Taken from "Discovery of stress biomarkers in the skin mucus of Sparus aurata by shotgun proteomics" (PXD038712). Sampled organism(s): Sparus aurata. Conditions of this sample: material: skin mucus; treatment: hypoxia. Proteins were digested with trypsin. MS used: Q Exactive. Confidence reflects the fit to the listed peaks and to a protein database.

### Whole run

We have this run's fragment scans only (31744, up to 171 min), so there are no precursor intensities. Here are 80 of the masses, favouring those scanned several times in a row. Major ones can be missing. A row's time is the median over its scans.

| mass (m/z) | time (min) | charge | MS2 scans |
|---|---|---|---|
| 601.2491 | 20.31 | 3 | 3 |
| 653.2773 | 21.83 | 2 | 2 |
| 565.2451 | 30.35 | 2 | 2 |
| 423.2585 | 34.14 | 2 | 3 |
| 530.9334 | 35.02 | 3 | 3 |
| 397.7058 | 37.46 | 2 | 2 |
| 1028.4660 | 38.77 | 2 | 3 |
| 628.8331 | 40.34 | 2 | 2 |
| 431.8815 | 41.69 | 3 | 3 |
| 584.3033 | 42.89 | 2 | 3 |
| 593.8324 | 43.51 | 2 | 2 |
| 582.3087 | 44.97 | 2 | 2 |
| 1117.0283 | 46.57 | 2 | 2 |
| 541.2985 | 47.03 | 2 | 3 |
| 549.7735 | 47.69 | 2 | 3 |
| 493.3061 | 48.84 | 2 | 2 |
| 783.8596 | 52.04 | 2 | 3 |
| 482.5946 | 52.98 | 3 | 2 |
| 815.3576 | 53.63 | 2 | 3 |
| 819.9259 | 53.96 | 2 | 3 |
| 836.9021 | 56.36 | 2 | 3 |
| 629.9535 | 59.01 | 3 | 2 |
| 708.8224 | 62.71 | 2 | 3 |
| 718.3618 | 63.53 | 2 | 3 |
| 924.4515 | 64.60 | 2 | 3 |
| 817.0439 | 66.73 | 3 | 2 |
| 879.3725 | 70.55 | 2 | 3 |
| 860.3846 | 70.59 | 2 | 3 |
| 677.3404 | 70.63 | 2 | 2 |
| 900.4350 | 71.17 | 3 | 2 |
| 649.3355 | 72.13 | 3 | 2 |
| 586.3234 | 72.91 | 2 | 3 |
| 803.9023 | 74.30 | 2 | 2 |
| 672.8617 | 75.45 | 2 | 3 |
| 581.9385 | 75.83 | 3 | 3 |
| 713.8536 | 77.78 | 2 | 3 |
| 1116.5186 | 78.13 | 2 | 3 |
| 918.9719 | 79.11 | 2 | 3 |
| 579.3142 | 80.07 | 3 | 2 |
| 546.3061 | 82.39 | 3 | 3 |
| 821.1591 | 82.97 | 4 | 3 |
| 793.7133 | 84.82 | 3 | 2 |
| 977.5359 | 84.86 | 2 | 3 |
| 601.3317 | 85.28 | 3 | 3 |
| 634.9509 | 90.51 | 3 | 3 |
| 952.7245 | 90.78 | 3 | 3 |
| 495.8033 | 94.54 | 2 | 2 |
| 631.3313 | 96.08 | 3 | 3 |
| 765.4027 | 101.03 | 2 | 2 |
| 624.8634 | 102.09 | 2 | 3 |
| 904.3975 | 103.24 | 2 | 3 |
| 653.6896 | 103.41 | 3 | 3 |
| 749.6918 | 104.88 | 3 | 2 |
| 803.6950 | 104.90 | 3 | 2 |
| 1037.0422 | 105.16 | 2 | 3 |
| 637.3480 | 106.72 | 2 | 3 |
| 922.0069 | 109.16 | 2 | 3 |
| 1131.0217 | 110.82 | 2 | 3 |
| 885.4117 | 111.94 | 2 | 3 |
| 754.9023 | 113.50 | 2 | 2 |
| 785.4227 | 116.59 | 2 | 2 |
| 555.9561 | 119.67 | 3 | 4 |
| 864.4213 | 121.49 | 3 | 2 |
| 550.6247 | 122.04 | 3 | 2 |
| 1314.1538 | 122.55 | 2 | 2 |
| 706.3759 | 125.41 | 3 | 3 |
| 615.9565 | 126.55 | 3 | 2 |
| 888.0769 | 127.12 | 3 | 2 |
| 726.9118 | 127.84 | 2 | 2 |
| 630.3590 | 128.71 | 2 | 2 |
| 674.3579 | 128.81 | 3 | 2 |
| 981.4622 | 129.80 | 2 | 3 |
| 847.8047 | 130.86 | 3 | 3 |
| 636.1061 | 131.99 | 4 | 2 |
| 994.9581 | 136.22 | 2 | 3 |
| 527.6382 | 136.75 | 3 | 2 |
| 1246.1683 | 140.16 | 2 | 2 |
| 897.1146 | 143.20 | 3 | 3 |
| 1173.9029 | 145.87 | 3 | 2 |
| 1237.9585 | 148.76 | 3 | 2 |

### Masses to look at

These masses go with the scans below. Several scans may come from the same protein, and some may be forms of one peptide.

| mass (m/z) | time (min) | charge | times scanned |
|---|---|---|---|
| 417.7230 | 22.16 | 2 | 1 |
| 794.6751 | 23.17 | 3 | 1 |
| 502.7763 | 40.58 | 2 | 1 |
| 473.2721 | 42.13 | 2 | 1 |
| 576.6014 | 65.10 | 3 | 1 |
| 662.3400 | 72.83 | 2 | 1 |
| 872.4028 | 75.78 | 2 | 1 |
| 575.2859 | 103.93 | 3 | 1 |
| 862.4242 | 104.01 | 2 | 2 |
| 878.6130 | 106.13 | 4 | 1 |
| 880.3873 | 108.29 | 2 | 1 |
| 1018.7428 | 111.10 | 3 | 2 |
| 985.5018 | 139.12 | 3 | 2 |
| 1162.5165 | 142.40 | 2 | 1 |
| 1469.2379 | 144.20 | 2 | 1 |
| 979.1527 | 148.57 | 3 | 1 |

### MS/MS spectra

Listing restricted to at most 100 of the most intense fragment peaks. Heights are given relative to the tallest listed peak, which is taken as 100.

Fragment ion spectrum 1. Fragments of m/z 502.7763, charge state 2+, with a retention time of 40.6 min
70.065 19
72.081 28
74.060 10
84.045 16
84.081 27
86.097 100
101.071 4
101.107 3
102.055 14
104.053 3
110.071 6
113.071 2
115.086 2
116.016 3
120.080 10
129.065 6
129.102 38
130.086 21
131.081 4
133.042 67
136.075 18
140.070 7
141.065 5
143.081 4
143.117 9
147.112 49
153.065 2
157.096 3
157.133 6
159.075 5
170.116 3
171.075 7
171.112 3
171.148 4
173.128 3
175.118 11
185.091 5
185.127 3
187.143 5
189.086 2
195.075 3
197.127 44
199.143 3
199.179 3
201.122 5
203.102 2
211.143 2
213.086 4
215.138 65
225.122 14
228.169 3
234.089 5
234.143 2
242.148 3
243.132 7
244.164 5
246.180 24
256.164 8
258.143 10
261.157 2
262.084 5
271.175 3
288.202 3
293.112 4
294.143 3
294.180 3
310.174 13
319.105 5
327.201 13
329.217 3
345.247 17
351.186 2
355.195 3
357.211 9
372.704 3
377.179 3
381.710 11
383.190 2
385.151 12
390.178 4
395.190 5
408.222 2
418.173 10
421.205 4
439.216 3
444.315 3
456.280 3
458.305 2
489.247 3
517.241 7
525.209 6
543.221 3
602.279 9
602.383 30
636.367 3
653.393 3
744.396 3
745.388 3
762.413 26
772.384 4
Assignment: ELC[Carbamidomethyl]TGVVVK (0.99)
Annotation: 86.097 (imm(L/I)), 133.042 (imm(C(cam))), 215.138 (a2), 147.112 (y1), 129.102 (y1-H2O), 602.383 (y6), 72.081 (imm(V)), 84.081 (imm(K-NH3)), 762.413 (y7), 246.180 (y2), 130.086 (y1-NH3), 345.247 (y3), 84.045 (imm(E-H2O)), 225.122 (b2-H2O), 102.055 (a1), 385.151 (b3-H2O), 381.710 (y7++), 418.173 (int C[Carbamidomethyl]TGV), 258.143 (int TGV), 74.060 (imm(T)), 357.211 (int TGVV), 256.164 (int GVV), 243.132 (b2), 319.105 (int C[Carbamidomethyl]TG), 141.065 (int TG-H2O), 159.075 (int TG), 234.089 (int C[Carbamidomethyl]T-CO), 262.084 (int C[Carbamidomethyl]T), 131.081 (int TG-CO), 171.148 (int VV-CO), 543.221 (b5-H2O), 444.315 (y4), 228.169 (y2-H2O), 157.096 (int GV), 745.388 (y7-NH3), 372.704 (y7-H2O++), 101.107 (imm(K)), 199.143 (int VV), 744.396 (y7-H2O)

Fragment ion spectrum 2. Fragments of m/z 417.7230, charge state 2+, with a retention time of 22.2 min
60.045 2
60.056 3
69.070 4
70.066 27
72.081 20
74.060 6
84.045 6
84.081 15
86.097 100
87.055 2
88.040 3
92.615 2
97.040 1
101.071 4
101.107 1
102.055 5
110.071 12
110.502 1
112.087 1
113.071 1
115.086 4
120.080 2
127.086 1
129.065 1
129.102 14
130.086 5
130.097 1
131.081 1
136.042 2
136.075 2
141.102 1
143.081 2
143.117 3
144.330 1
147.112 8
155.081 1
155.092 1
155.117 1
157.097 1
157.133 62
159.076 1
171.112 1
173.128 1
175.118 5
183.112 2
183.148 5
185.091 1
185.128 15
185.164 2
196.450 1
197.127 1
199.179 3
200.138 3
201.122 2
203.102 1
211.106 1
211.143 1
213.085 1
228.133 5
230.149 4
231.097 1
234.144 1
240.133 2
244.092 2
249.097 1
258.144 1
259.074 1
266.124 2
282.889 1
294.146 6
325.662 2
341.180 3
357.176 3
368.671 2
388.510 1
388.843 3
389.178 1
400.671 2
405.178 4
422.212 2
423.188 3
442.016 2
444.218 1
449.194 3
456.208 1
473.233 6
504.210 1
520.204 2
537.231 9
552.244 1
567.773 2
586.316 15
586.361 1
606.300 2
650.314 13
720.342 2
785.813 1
Assignment: AIINEM[Oxidation]K (0.98)
Annotation: 86.097 (imm(L/I)), 157.133 (a2), 185.128 (b2), 84.081 (imm(K-NH3)), 586.316 (y5-CH4SO), 129.102 (y1-H2O), 650.314 (y5), 537.231 (y4), 147.112 (y1), 84.045 (imm(E-H2O)), 473.233 (y4-CH4SO), 294.146 (y2), 130.086 (y1-NH3), 228.133 (int IN), 102.055 (imm(E)), 405.178 (y3-H2O), 230.149 (y2-CH4SO), 423.188 (y3), 200.138 (int IN-CO), 357.176 (int INE), 87.055 (imm(N)), 520.204 (y4-NH3), 325.662 (y5++), 244.092 (int NE), 101.107 (imm(K)), 504.210 (int INEM[Oxidation])

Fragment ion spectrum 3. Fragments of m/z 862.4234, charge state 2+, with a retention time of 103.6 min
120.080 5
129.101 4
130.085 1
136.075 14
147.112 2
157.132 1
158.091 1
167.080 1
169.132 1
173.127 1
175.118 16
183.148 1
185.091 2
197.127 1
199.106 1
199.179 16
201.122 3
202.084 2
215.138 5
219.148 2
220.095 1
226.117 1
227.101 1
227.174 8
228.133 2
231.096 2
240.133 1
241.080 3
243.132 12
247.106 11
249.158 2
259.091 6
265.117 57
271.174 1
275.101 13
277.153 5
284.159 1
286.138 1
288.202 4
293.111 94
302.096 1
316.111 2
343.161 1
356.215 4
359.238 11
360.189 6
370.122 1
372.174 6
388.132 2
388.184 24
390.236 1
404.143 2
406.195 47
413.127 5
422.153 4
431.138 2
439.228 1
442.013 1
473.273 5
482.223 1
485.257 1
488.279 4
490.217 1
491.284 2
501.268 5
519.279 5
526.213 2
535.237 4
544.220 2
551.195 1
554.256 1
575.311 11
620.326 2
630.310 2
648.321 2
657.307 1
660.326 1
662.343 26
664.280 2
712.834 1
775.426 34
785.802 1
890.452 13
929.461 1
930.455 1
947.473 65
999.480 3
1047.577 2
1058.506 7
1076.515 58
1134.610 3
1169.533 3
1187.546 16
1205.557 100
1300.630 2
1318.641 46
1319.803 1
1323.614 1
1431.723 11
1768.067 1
Assignment: EYLIEEGDLSSEAIR (0.99)
Annotation: 1205.557 (y11), 293.111 (b2), 947.473 (y9), 1076.515 (y10), 265.117 (a2), 406.195 (b3), 1318.641 (y12), 775.426 (y7), 662.343 (y6), 388.184 (b3-H2O), 1187.546 (y11-H2O), 199.179 (int LI-CO), 175.118 (y1), 136.075 (imm(Y)), 275.101 (b2-H2O), 890.452 (y8), 243.132 (int IE), 1431.723 (y13), 575.311 (y5), 359.238 (y3), 227.174 (int LI), 1058.506 (y10-H2O), 372.174 (int IEE), 259.091 (int EE), 215.138 (int IE-CO), 277.153 (int YL), 519.279 (b4), 501.268 (b4-H2O), 356.215 (int LIE), 488.279 (y4), 288.202 (y2), 241.080 (int EE-H2O), 201.122 (int LS), 491.284 (a4), 249.158 (int YL-CO), 1300.630 (y12-H2O), 648.321 (b5), 620.326 (a5), 630.310 (b5-H2O), 431.138 (int EEGD), 316.111 (int EEG), 231.096 (int EE-CO), 485.257 (int LIEE), 158.091 (y1-NH3), 286.138 (int GDL), 302.096 (int EGD), 930.455 (y9-NH3), 173.127 (int LS-CO), 271.174 (y2-NH3), 929.461 (y9-H2O), 390.236 (int YLI)

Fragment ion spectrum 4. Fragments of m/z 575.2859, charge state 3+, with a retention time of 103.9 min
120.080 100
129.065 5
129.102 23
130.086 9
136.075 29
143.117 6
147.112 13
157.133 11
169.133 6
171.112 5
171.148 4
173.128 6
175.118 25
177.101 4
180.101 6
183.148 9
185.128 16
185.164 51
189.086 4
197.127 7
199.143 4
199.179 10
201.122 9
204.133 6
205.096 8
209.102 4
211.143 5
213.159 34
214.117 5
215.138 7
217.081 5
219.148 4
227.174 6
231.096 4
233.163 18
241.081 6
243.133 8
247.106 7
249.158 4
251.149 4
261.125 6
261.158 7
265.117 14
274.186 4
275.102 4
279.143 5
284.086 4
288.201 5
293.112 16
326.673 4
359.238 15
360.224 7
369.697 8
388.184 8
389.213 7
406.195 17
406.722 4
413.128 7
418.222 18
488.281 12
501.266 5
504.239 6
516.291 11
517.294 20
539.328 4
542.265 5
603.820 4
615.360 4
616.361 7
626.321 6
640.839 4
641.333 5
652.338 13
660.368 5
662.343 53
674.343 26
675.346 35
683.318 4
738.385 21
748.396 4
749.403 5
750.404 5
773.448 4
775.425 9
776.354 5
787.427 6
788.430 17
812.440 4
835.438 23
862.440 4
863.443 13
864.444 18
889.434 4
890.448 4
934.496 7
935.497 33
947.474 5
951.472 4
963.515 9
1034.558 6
Same neutral mass as scan 3, in a different charge state and at about the same time. Recurring here: scan 3's y1, y2, y3, y4, y6, y7, y8 and y9.
Assignment: EYLIEEGDLSSEAIR (0.99)
Annotation: 662.343 (y6), 136.075 (imm(Y)), 175.118 (y1), 406.195 (b3), 293.112 (b2), 359.238 (y3), 265.117 (a2), 488.281 (y4), 775.425 (y7), 388.184 (b3-H2O), 947.474 (y9), 288.201 (y2), 501.266 (b4-H2O), 275.102 (b2-H2O), 890.448 (y8)

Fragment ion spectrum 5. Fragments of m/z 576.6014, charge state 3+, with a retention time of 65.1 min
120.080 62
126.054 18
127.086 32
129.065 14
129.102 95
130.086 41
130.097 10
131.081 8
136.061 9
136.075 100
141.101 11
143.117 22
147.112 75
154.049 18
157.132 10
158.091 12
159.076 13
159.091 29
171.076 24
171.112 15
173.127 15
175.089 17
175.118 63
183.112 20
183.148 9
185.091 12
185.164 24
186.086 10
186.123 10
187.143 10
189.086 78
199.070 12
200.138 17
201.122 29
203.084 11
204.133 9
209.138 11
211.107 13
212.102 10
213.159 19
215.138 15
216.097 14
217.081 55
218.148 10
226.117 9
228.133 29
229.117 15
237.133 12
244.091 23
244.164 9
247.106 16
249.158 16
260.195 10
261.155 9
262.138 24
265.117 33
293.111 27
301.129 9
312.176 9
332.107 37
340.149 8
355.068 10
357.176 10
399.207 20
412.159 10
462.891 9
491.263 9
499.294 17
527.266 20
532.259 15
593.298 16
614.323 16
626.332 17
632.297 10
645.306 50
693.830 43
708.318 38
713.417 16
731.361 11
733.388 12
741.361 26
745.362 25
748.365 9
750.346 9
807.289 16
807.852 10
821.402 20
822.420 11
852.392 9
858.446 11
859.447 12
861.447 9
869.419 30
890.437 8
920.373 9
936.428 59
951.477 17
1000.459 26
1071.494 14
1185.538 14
Assignment: INEWNAMQDVQSHR (0.99)
Annotation: 175.118 (y1), 869.419 (y7), 228.133 (b2), 159.091 (imm(W)), 741.361 (y6), 1000.459 (y8), 399.207 (y3), 527.266 (y4), 626.332 (y5), 200.138 (a2), 1071.494 (y9), 1185.538 (y10), 211.107 (b2-NH3), 158.091 (y1-NH3), 357.176 (b3), 807.852 (y13++), 312.176 (y2), 852.392 (y7-NH3), 340.149 (b3-NH3)
Likely also present: SEDLDSMIDK, charge 2, m/z 576.76; its peaks: 147.112 (y1), 217.081 (b2), 262.138 (y2), 332.107 (b3), 708.318 (y6), 821.402 (y7), 936.428 (y8)

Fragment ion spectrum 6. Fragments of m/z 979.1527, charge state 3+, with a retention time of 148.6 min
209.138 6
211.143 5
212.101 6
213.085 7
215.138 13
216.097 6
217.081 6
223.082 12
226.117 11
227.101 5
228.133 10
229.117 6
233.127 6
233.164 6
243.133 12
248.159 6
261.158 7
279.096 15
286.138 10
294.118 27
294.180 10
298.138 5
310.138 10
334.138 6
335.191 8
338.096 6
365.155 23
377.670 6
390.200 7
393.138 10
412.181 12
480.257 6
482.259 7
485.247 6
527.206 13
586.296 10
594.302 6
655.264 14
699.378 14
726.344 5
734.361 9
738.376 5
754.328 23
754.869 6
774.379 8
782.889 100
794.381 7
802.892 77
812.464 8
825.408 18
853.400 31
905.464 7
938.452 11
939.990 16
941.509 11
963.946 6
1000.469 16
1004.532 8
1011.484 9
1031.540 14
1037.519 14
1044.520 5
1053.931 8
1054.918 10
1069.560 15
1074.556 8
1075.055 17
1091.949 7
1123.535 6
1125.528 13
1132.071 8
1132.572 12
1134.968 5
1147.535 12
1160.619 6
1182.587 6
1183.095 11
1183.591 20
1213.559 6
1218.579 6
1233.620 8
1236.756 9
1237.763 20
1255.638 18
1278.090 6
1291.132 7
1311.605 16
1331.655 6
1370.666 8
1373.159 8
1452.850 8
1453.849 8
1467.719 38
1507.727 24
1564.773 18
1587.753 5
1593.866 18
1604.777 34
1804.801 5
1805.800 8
Assignment: AIPQGEDQVVFFPPVWNWSQQFSTK (0.99)
Annotation: 802.892 (y13++), 1604.777 (y13), 1507.727 (y12), 825.408 (y7), 1311.605 (y10), 655.264 (int PQGEDQ), 1037.519 (b10), 527.206 (int PQGED), 1125.528 (y9), 412.181 (int PQGE), 938.452 (b9), 294.180 (int PPV), 1011.484 (y8), 335.191 (y3), 794.381 (y13-NH3++), 482.259 (y4), 594.302 (int PPVWN), 248.159 (y2), 1331.655 (b12), 480.257 (int PPVW), 738.376 (y6), 1587.753 (y13-NH3)

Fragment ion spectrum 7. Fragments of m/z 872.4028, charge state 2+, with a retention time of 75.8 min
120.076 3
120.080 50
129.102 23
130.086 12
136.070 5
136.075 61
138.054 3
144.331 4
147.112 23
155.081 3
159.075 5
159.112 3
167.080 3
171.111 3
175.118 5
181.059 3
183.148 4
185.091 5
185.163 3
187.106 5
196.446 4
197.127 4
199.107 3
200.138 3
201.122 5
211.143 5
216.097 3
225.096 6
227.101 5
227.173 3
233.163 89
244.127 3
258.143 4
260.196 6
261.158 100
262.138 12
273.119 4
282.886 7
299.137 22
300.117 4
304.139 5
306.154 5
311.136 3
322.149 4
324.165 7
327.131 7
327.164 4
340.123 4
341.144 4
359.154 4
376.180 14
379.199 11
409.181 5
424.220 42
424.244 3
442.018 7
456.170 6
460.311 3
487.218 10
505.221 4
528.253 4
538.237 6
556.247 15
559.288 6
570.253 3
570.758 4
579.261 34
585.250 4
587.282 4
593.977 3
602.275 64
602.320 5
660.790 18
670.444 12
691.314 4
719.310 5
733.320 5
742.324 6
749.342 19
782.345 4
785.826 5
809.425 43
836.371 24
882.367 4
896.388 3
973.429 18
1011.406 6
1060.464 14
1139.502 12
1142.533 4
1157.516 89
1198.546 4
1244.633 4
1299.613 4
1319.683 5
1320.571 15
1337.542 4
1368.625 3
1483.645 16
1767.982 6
Assignment: FIYYPSHSFPENDK (0.99)
Annotation: 261.158 (b2), 233.163 (a2), 1157.516 (y10), 602.275 (y5), 136.075 (imm(Y)), 120.080 (imm(F)), 424.220 (b3), 579.261 (y10++), 836.371 (y7), 147.112 (y1), 129.102 (y1-H2O), 299.137 (int YY-CO), 749.342 (y6), 660.790 (y11++), 973.429 (y8), 1483.645 (y12), 556.247 (int PSHSF), 1320.571 (y11), 1060.464 (y9), 376.180 (y3), 130.086 (y1-NH3), 262.138 (y2), 1139.502 (y10-H2O), 487.218 (y8++), 327.131 (int YY), 559.288 (a4), 456.170 (int PEND), 225.096 (int SH), 742.324 (y12++), 304.139 (int PSH-H2O), 733.320 (b12-NH3++), 185.091 (int PS), 227.101 (int PE), 409.181 (int PSHS), 585.250 (y5-NH3), 322.149 (int PSH), 570.758 (y10-H2O++ isotope), 1142.533 (b9), 505.221 (y4), 341.144 (int PEN), 359.154 (y3-NH3), 587.282 (b4), 570.253 (y10-H2O++), 199.107 (int PE-CO), 1368.625 (b11), 244.127 (y2-H2O), 167.080 (int PS-H2O)

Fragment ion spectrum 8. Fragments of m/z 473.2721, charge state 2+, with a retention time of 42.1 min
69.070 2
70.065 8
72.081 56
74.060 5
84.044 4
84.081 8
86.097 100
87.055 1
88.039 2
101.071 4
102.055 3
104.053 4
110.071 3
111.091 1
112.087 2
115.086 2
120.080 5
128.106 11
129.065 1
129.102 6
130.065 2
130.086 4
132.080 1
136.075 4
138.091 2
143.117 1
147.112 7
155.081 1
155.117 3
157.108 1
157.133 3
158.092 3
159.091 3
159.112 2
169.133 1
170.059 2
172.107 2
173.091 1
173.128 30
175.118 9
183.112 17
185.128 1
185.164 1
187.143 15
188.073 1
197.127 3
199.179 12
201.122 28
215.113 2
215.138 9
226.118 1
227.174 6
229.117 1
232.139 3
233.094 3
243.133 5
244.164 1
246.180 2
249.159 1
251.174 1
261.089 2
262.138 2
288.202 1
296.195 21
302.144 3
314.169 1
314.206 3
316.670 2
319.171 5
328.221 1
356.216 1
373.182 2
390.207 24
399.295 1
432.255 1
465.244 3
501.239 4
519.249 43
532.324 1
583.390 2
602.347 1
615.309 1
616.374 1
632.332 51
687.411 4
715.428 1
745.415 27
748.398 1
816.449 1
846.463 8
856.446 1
Assignment: VTILEASGR (0.98)
Annotation: 86.097 (imm(L/I)), 72.081 (imm(V)), 632.332 (y6), 519.249 (y5), 173.128 (a2), 201.122 (b2), 745.415 (y7), 390.207 (y4), 296.195 (b3-H2O), 183.112 (b2-H2O), 187.143 (int TI-CO), 199.179 (int IL-CO), 215.138 (int TI), 175.118 (y1), 846.463 (y8), 227.174 (int IL), 243.133 (int LE), 74.060 (imm(T)), 319.171 (y3), 84.044 (imm(E-H2O)), 501.239 (y5-H2O), 314.206 (b3), 302.144 (y3-NH3), 102.055 (imm(E)), 158.092 (y1-NH3), 232.139 (y2), 197.127 (int TI-H2O), 112.087 (imm(R-NH3)), 316.670 (y6++), 215.113 (y2-NH3), 373.182 (y4-NH3), 314.169 (int LEA), 356.216 (int ILE), 328.221 (int TIL), 157.108 (y1-H2O), 615.309 (y6-NH3)

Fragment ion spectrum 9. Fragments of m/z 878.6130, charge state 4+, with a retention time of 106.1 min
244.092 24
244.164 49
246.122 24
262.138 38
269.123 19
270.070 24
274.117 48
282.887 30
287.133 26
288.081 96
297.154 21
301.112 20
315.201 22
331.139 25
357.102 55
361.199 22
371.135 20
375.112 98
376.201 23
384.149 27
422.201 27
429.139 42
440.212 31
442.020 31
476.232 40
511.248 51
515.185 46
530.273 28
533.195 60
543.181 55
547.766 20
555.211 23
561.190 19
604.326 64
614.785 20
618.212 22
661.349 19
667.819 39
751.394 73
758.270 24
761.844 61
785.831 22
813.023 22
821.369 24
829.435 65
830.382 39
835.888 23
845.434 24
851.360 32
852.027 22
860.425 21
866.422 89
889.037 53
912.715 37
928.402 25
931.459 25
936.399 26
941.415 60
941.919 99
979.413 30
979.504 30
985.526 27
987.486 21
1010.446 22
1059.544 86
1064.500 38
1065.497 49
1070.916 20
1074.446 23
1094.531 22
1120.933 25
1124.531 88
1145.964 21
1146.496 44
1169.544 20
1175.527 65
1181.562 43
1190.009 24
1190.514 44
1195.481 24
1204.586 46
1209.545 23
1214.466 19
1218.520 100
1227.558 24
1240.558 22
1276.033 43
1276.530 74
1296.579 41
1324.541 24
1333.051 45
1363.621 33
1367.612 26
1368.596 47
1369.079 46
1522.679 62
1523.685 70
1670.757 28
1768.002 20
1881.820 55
Assignment: DGDSWGSAANDGSGDTHPDFPEDSDIDFKDVDK (0.99)
Annotation: 1218.520 (y22++), 941.919 (y16++ isotope), 375.112 (b4), 288.081 (b3), 866.422 (y7), 1276.530 (y23++ isotope), 751.394 (y6), 1523.685 (y13 isotope), 604.326 (y5), 1522.679 (y13), 761.844 (y13++), 941.415 (y16++), 533.195 (a5), 1881.820 (y16), 543.181 (b5-H2O), 357.102 (b4-H2O), 889.037 (y24+++), 274.117 (int SW), 1333.051 (y24++), 1146.496 (y20++), 1190.514 (y21++ isotope), 1181.562 (y10), 1276.033 (y23++), 1296.579 (y11), 476.232 (y4), 262.138 (y2), 912.715 (y25+++), 979.504 (y8), 287.133 (int GSAA), 936.399 (y26+++), 331.139 (int SWG), 758.270 (b8-H2O), 1190.009 (y21++), 1324.541 (y24-NH3++), 246.122 (int SW-CO), 270.070 (b3-H2O), 376.201 (y6++), 1094.531 (y9), 618.212 (b6), 301.112 (int AND), 547.766 (y9++), 561.190 (b5)

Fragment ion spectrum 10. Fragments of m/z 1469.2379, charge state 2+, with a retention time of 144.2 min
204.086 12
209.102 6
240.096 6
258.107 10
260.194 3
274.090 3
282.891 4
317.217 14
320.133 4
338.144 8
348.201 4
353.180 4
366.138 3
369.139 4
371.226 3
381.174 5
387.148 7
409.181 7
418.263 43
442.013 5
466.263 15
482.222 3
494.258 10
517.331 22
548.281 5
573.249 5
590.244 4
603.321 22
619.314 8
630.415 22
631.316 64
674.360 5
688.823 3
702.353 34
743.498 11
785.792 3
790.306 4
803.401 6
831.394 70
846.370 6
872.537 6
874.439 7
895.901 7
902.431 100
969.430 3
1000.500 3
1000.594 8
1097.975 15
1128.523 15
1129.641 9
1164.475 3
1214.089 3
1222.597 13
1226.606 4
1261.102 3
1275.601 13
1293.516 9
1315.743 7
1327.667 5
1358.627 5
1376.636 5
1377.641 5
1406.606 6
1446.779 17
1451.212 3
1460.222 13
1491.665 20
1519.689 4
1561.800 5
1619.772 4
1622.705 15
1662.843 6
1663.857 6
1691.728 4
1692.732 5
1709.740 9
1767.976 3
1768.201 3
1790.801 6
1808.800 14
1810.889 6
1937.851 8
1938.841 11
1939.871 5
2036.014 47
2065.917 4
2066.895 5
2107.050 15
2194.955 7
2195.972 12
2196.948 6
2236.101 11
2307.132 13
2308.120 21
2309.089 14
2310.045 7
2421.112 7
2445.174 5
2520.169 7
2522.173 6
Assignment: [Gln->pyro-Glu]-QTAPIHAEAPEFTDMSVEQEILVTGIK (0.99)
Annotation: 902.431 (b9), 831.394 (b8), 631.316 (b6), 2036.014 (y18), 418.263 (y4), 702.353 (b7), 517.331 (y5), 603.321 (a6), 630.415 (y6), 2308.120 (y21 isotope), 1491.665 (b14), 1446.779 (y13), 2107.050 (y19), 1128.523 (b11), 1622.705 (b15), 1097.975 (b20++), 466.263 (a5), 1808.800 (b17), 317.217 (y3), 1222.597 (y22++), 1460.222 (precursor-H2O++), 1275.601 (b12), 2307.132 (y21), 2195.972 (b20 isotope), 1938.841 (b18 isotope), 2236.101 (y20), 743.498 (y7), 494.258 (b5), 258.107 (int EQ), 1709.740 (b16), 1129.641 (y10), 1000.594 (y9), 1937.851 (b18), 619.314 (int PIHAEA), 338.144 (int HAE), 2194.955 (b20), 409.181 (int HAEA), 387.148 (int EQE), 1315.743 (y12), 2520.169 (b23), 874.439 (a9), 895.901 (b17-H2O++), 2421.112 (b22), 1663.857 (y15 isotope), 209.102 (int HA), 240.096 (int EQ-H2O), 1790.801 (b17-H2O), 803.401 (a8), 846.370 (b16-H2O++), 872.537 (y8), 1662.843 (y15), 1377.641 (b13 isotope), 1376.636 (b13), 1561.800 (y14), 548.281 (int PIHAE), 674.360 (a7), 1358.627 (b13-H2O), 1327.667 (y24++), 1692.732 (b16-H2O isotope), 381.174 (b4), 590.244 (int PEFTD), 1691.728 (b16-H2O), 320.133 (int HAE-H2O), 353.180 (a4), 348.201 (int PIH), 2065.917 (b19), 369.139 (int EQE-H2O), 1214.089 (y22-NH3++), 260.194 (y2), 371.226 (int LVTG), 688.823 (b13++), 969.430 (b18++)

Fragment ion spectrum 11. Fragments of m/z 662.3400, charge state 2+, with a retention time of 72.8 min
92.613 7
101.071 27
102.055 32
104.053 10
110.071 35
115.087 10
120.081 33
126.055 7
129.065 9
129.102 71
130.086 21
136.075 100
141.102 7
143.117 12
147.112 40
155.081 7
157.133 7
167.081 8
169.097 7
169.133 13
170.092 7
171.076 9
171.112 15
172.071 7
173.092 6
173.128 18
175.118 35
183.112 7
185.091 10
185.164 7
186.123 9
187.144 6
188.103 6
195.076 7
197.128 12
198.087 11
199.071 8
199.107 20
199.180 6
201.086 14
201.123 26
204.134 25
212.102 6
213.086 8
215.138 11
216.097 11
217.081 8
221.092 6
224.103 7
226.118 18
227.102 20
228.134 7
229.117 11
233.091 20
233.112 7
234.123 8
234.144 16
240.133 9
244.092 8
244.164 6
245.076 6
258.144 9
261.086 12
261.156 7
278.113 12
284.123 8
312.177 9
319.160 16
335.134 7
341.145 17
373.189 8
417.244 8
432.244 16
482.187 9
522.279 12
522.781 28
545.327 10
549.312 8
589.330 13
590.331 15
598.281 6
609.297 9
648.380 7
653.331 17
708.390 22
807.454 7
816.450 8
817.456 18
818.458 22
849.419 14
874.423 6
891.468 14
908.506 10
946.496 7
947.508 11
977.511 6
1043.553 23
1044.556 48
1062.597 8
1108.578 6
Assignment: QSAETVYLLDGK (0.99)
Annotation: 136.075 (imm(Y)), 129.102 (y1-H2O), 147.112 (y1), 102.055 (imm(E)), 101.071 (a1), 204.134 (y2), 708.390 (y6), 130.086 (y1-NH3), 653.331 (precursor-H2O++), 319.160 (y3), 432.244 (y4), 216.097 (b2), 198.087 (b2-H2O), 545.327 (y5), 908.506 (y8), 186.123 (y2-H2O), 199.071 (b2-NH3), 807.454 (y7), 598.281 (b6-H2O), 1108.578 (y10), 188.103 (a2), 874.423 (b8-H2O)
Likely also present: YGNVNEVFINR, charge 2, m/z 662.84; its peaks: 175.118 (y1), 221.092 (b2), 335.134 (b3), 549.312 (y4), 648.380 (y5), 891.468 (y7)

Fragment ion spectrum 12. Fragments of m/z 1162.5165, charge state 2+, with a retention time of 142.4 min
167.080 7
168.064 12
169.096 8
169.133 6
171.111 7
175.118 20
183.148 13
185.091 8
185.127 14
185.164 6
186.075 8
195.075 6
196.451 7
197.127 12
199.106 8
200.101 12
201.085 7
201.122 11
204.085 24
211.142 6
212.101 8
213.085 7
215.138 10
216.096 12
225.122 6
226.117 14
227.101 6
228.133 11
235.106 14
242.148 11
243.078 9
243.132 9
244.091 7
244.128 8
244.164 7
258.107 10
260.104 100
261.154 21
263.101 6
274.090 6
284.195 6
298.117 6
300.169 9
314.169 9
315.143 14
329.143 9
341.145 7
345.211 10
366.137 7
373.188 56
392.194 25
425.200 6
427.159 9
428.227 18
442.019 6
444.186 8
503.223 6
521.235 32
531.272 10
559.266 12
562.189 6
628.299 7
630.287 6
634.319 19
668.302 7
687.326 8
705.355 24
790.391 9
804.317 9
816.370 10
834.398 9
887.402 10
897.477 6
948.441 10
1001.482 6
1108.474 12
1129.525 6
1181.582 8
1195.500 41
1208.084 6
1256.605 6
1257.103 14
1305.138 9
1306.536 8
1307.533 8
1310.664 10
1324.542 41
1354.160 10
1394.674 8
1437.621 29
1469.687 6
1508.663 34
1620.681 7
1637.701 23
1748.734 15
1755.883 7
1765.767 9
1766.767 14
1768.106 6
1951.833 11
Assignment: MQLWQEALESC[Carbamidomethyl]NEALEMNK (0.99)
Annotation: 260.104 (b2), 373.188 (b3), 1195.500 (y10), 1324.542 (y11), 1508.663 (y13), 521.235 (y4), 1437.621 (y12), 392.194 (y3), 705.355 (y6), 1637.701 (y14), 261.154 (y2), 634.319 (y5), 428.227 (int QLW), 1748.734 (y15-NH3), 1766.767 (y15 isotope), 315.143 (int WQ), 185.127 (int AL), 216.096 (int NE-CO), 559.266 (b4), 1108.474 (y9), 242.148 (int QL), 1951.833 (y16), 948.441 (y8), 215.138 (int LE-CO), 258.107 (int QE), 816.370 (b6), 887.402 (b7), 531.272 (a4), 314.169 (int EAL), 1765.767 (y15), 834.398 (y7), 329.143 (int QEA), 243.078 (b2-NH3), 300.169 (int LW), 243.132 (int LE), 1307.533 (y11-H2O isotope), 444.186 (int WQE), 244.128 (y2-NH3), 1306.536 (y11-H2O), 687.326 (b5), 201.085 (int EA), 1620.681 (y14-NH3), 244.091 (int NE), 503.223 (y4-H2O), 225.122 (int LE-H2O), 1129.525 (b9)

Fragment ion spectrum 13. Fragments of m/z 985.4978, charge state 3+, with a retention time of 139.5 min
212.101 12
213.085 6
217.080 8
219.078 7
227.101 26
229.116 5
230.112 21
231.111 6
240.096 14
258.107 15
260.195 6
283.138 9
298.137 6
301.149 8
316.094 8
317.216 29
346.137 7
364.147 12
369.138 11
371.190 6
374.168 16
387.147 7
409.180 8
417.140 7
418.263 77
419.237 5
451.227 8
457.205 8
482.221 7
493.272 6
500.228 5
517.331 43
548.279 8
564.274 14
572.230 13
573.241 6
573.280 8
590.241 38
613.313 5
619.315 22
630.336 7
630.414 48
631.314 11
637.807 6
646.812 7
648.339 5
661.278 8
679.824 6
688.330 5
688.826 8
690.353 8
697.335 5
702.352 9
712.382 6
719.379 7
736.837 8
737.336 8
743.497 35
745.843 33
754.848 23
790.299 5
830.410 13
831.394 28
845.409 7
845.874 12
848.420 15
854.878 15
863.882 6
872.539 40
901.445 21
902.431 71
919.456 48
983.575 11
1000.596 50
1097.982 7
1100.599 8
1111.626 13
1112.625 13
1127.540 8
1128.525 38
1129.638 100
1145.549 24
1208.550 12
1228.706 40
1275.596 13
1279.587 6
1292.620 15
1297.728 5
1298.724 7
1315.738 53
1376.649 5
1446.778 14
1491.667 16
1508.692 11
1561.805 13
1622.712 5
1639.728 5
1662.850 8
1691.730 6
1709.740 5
Against scan 10, this peptide measures about 17.01 Da heavier. Shared peaks include scan 10's y7, y8, y9, y10, y12, y13, y14 and y15. Shifted by that mass: scan 10's b6 to 648.339, b7 to 719.379, b8 to 848.420, b9 to 919.456, b11 to 1145.549.
Assignment: QTAPIHAEAPEFTDMSVEQEILVTGIK (0.99)
Annotation: 1129.638 (y10), 418.263 (y4), 902.431 (b9-NH3), 1315.738 (y12), 1000.596 (y9), 919.456 (b9), 630.414 (y6), 517.331 (y5), 872.539 (y8), 1228.706 (y11), 1128.525 (b11-NH3), 590.241 (int PEFTD), 743.497 (y7), 745.843 (b14-H2O++), 317.216 (y3), 831.394 (b8-NH3), 227.101 (int PE), 1145.549 (b11), 754.848 (b14++), 619.315 (int PIHAEA), 901.445 (b9-H2O), 230.112 (b2), 1491.667 (b14-NH3), 374.168 (int PEF), 848.420 (b8), 258.107 (int EQ), 854.878 (b16-H2O++), 1292.620 (b12), 1446.778 (y13), 564.274 (b11-H2O++), 240.096 (int EQ-H2O), 1112.625 (y10-H2O isotope), 1275.596 (b12-NH3), 1111.626 (y10-H2O), 830.410 (b8-H2O), 1561.805 (y14), 364.147 (int FTD), 212.101 (b2-H2O), 369.138 (int EQE-H2O), 983.575 (y9-NH3), 631.314 (b6-NH3), 1508.692 (b14), 702.352 (b7-NH3), 283.138 (b3-H2O), 301.149 (b3), 1662.850 (y15), 409.180 (int HAEA), 548.279 (int PIHAE), 217.080 (int TD), 451.227 (b9-H2O++), 573.280 (b11++), 688.826 (b13-NH3++), 1127.540 (b11-H2O), 630.336 (b6-H2O), 646.812 (b12++), 387.147 (int EQE), 219.078 (int MS), 719.379 (b7), 346.137 (int FTD-H2O), 1298.724 (y12-H2O isotope), 1097.982 (b20-NH3++), 637.807 (b12-H2O++), 371.190 (int QEI), 863.882 (b16++), 260.195 (y2), 213.085 (b2-NH3), 298.137 (int EAP), 493.272 (b5-H2O), 1709.740 (b16-NH3), 1297.728 (y12-H2O), 688.330 (b13-H2O++), 648.339 (b6), 1622.712 (b15-NH3), 500.228 (int EQEI), 697.335 (b13++), 1376.649 (b13-NH3), 419.237 (int APIH), 1639.728 (b15), 229.116 (int VE)

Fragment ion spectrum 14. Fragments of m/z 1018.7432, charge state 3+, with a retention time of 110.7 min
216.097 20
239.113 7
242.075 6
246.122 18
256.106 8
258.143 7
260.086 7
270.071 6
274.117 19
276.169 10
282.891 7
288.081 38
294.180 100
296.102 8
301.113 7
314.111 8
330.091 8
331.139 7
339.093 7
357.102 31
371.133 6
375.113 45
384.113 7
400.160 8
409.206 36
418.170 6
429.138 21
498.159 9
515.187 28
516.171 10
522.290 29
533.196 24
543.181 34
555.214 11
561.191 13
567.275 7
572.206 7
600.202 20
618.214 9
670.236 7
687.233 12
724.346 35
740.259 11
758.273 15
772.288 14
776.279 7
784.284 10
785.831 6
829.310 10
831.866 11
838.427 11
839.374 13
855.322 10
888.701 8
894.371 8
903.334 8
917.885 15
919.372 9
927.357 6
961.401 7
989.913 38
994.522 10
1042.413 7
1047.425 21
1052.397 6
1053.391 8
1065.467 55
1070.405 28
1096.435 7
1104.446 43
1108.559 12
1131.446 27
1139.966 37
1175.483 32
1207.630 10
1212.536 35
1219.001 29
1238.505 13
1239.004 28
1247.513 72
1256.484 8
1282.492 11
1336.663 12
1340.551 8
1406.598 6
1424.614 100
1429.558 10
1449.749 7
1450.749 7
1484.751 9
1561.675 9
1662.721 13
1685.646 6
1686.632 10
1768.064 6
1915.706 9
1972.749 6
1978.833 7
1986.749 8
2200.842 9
Relative to scan 9, the neutral mass is about 457.22 Da lighter. Shared peaks include scan 9's b3, b4, b5 and b6. Moved by the same mass: scan 9's y6 to 294.180 (y2 here), y7 to 409.206 (y3 here), y8 to 522.290 (y4 here), y10 to 724.346 (y6 here), y11 to 839.374 (y7 here).
Assignment: DGDSWGSAANDGSGDTHPDFPEDSDIDFK (0.99)
Annotation: 1424.614 (y12), 294.180 (y2), 1247.513 (y24++), 1065.467 (y9), 375.113 (b4), 1104.446 (y20++), 989.913 (y18++), 288.081 (b3), 1139.966 (y21++), 409.206 (y3), 724.346 (y6), 1212.536 (y10), 543.181 (b5-H2O), 1175.483 (y22++), 357.102 (b4-H2O), 1219.001 (y23++), 522.290 (y4), 1239.004 (y24-NH3++), 1131.446 (y21-NH3++), 533.196 (a5), 1047.425 (y19++), 600.202 (b6-H2O), 216.097 (int GSA), 274.117 (int SW), 246.122 (int SW-CO), 758.273 (b8-H2O), 917.885 (y16++), 1238.505 (y24-H2O++), 1662.721 (y14), 839.374 (y7), 561.191 (b5), 687.233 (b7-H2O), 831.866 (y14++), 829.310 (b9-H2O), 276.169 (y2-H2O), 855.322 (b18-H2O++), 618.214 (b6), 1561.675 (y13), 1340.551 (y25++), 256.106 (int SW-H2O), 331.139 (int SWG), 260.086 (a3), 961.401 (y17++), 1978.833 (y18), 776.279 (b8), 239.113 (int TH), 301.113 (int AND), 418.170 (int SWGS), 1406.598 (y12-H2O), 270.071 (b3-H2O)

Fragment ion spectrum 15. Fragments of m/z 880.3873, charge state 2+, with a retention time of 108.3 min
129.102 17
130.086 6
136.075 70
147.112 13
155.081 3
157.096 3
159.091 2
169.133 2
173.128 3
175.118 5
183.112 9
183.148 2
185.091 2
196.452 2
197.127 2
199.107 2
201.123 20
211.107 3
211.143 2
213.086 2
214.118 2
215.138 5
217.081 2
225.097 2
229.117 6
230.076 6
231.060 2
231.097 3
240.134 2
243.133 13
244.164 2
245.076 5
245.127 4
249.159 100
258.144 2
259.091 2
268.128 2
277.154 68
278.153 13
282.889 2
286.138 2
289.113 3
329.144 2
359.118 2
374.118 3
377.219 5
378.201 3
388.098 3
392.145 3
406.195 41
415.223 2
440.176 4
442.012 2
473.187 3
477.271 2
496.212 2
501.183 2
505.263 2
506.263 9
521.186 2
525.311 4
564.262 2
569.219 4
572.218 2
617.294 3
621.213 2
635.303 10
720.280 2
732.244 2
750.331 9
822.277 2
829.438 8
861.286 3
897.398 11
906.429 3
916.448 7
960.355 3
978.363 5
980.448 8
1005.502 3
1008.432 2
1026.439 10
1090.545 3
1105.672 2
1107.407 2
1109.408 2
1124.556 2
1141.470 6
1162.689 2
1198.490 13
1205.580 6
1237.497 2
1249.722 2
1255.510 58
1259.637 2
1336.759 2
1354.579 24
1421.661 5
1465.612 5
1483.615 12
Assignment: YLEVGGDEFDEEVMK (0.99)
Annotation: 249.159 (a2), 136.075 (imm(Y)), 277.154 (b2), 1255.510 (y11), 406.195 (b3), 1354.579 (y12), 201.123 (int EV-CO), 129.102 (y1-H2O), 1198.490 (y10), 243.133 (int LE), 278.153 (y2), 147.112 (y1), 1483.615 (y13), 897.398 (y7), 635.303 (y5), 1026.439 (y8), 506.263 (y4), 750.331 (y6), 130.086 (y1-NH3), 229.117 (int EV), 230.076 (int GGD), 1141.470 (y9), 377.219 (y3), 1465.612 (y13-H2O), 245.076 (int DE), 215.138 (int LE-CO), 211.107 (int EV-H2O), 392.145 (int DEF), 473.187 (int DEEV), 157.096 (int VG), 231.097 (int EE-CO), 378.201 (a3), 617.294 (y5-H2O), 374.118 (int DEE), 1008.432 (y8-H2O), 268.128 (int EVG-H2O), 359.118 (int GGDE), 286.138 (int EVG), 217.081 (int DE-CO), 1237.497 (y11-H2O), 505.263 (b4), 214.118 (int VGG), 477.271 (a4), 329.144 (int VGGD), 259.091 (int EE), 521.186 (int EFDE)

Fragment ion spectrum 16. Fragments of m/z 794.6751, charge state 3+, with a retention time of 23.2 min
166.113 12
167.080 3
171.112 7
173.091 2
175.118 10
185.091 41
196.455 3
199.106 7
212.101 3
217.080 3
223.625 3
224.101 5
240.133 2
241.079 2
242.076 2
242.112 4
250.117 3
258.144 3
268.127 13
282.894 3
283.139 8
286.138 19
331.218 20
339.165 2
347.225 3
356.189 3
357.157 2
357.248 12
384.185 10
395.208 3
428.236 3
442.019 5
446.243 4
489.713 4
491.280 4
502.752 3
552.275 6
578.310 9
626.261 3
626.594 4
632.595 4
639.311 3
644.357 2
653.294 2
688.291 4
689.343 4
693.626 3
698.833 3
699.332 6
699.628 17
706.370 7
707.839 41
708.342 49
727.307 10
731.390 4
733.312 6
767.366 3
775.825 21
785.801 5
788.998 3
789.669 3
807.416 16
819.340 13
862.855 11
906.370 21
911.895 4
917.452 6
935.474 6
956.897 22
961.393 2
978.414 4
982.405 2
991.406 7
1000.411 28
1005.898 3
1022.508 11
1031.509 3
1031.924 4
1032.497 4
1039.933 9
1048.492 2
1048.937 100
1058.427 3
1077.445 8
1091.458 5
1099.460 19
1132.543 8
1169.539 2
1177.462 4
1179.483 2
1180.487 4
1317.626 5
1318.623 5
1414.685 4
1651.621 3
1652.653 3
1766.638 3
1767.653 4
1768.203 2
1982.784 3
Assignment: SPTPSTSSSPC[Carbamidomethyl]VSESGSGEDDRR (0.99)
Annotation: 1048.937 (y20++), 185.091 (b2), 1000.411 (y19++), 956.897 (y18++), 775.825 (y14++), 906.370 (y17++), 331.218 (y2), 1099.460 (y21++), 286.138 (b3), 699.628 (y20+++), 268.127 (b3-H2O), 819.340 (y15++), 166.113 (y2++), 862.855 (y16++), 175.118 (y1), 1039.933 (y20-H2O++), 171.112 (int PT-CO), 199.106 (int PT), 991.406 (y19-H2O++), 733.312 (y21+++), 489.713 (y9++), 446.243 (y3), 1177.462 (y11-NH3), 978.414 (y9), 258.144 (a3), 167.080 (b2-H2O), 223.625 (y3++), 217.080 (int SE), 428.236 (y3-H2O), 1982.784 (y19-NH3), 788.998 (precursor-NH3+++), 357.157 (int PC[Carbamidomethyl]V), 961.393 (y9-NH3)
Likely also present: TAPGQTNGESTGEPIK, charge 2, m/z 793.89; its peaks: 173.091 (b2), 357.248 (y3), 644.357 (y6), 731.390 (y7), 917.452 (y9), 1132.543 (y11), 1317.626 (y13)

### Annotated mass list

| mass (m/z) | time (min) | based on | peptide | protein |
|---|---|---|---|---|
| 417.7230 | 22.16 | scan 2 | AIINEM[Oxidation]K | PPID |
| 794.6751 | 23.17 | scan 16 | SPTPSTSSSPC[Carbamidomethyl]VSESGSGEDDRR | ssh2b |
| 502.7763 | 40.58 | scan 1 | ELC[Carbamidomethyl]TGVVVK | a variant or close relative of Amine oxidase (A0A671U7Z9) |
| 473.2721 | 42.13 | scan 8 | VTILEASGR | Amine oxidase (A0A671U7Z9) |
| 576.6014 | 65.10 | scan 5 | INEWNAMQDVQSHR | ssh2b |
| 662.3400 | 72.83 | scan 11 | QSAETVYLLDGK | MTMR10 |
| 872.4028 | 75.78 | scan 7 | FIYYPSHSFPENDK | Amine oxidase (A0A671U7Z9) |
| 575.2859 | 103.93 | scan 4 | EYLIEEGDLSSEAIR | Amine oxidase (A0A671U7Z9) |
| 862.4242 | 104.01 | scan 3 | EYLIEEGDLSSEAIR | Amine oxidase (A0A671U7Z9) |
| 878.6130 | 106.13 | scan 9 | DGDSWGSAANDGSGDTHPDFPEDSDIDFKDVDK | PPID |
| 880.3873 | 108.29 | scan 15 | YLEVGGDEFDEEVMK | PPID |
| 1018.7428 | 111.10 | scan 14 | DGDSWGSAANDGSGDTHPDFPEDSDIDFK | PPID |
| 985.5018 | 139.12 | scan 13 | QTAPIHAEAPEFTDMSVEQEILVTGIK | ATP5F1B |
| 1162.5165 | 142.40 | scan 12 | MQLWQEALESC[Carbamidomethyl]NEALEMNK | PPID |
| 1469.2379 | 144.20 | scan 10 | [Gln->pyro-Glu]-QTAPIHAEAPEFTDMSVEQEILVTGIK | ATP5F1B |
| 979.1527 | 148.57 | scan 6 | AIPQGEDQVVFFPPVWNWSQQFSTK | MTMR10 |

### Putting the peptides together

- Scans 1, 3, 4, 7 and 8: 4 peptides of Amine oxidase (LOC115589981, A0A671U7Z9) or of its close relatives.
- Scans 2, 9, 12, 14 and 15: 5 peptides of Peptidyl-prolyl cis-trans isomerase D (PPID, A0A671VRQ6). These scans cover residues 186-218, 252-266, 286-304 and 342-348 of its 370 residues.
- Scans 5 and 16: 2 peptides of protein-serine/threonine phosphatase (ssh2b, A0A671TXT4). These scans cover residues 9-31 and 222-235 of its 1224 residues.
- Scans 6 and 11: 2 peptides of Myotubularin related protein 10 (MTMR10, A0A671XWG9). These scans cover residues 369-380 and 509-533 of its 766 residues.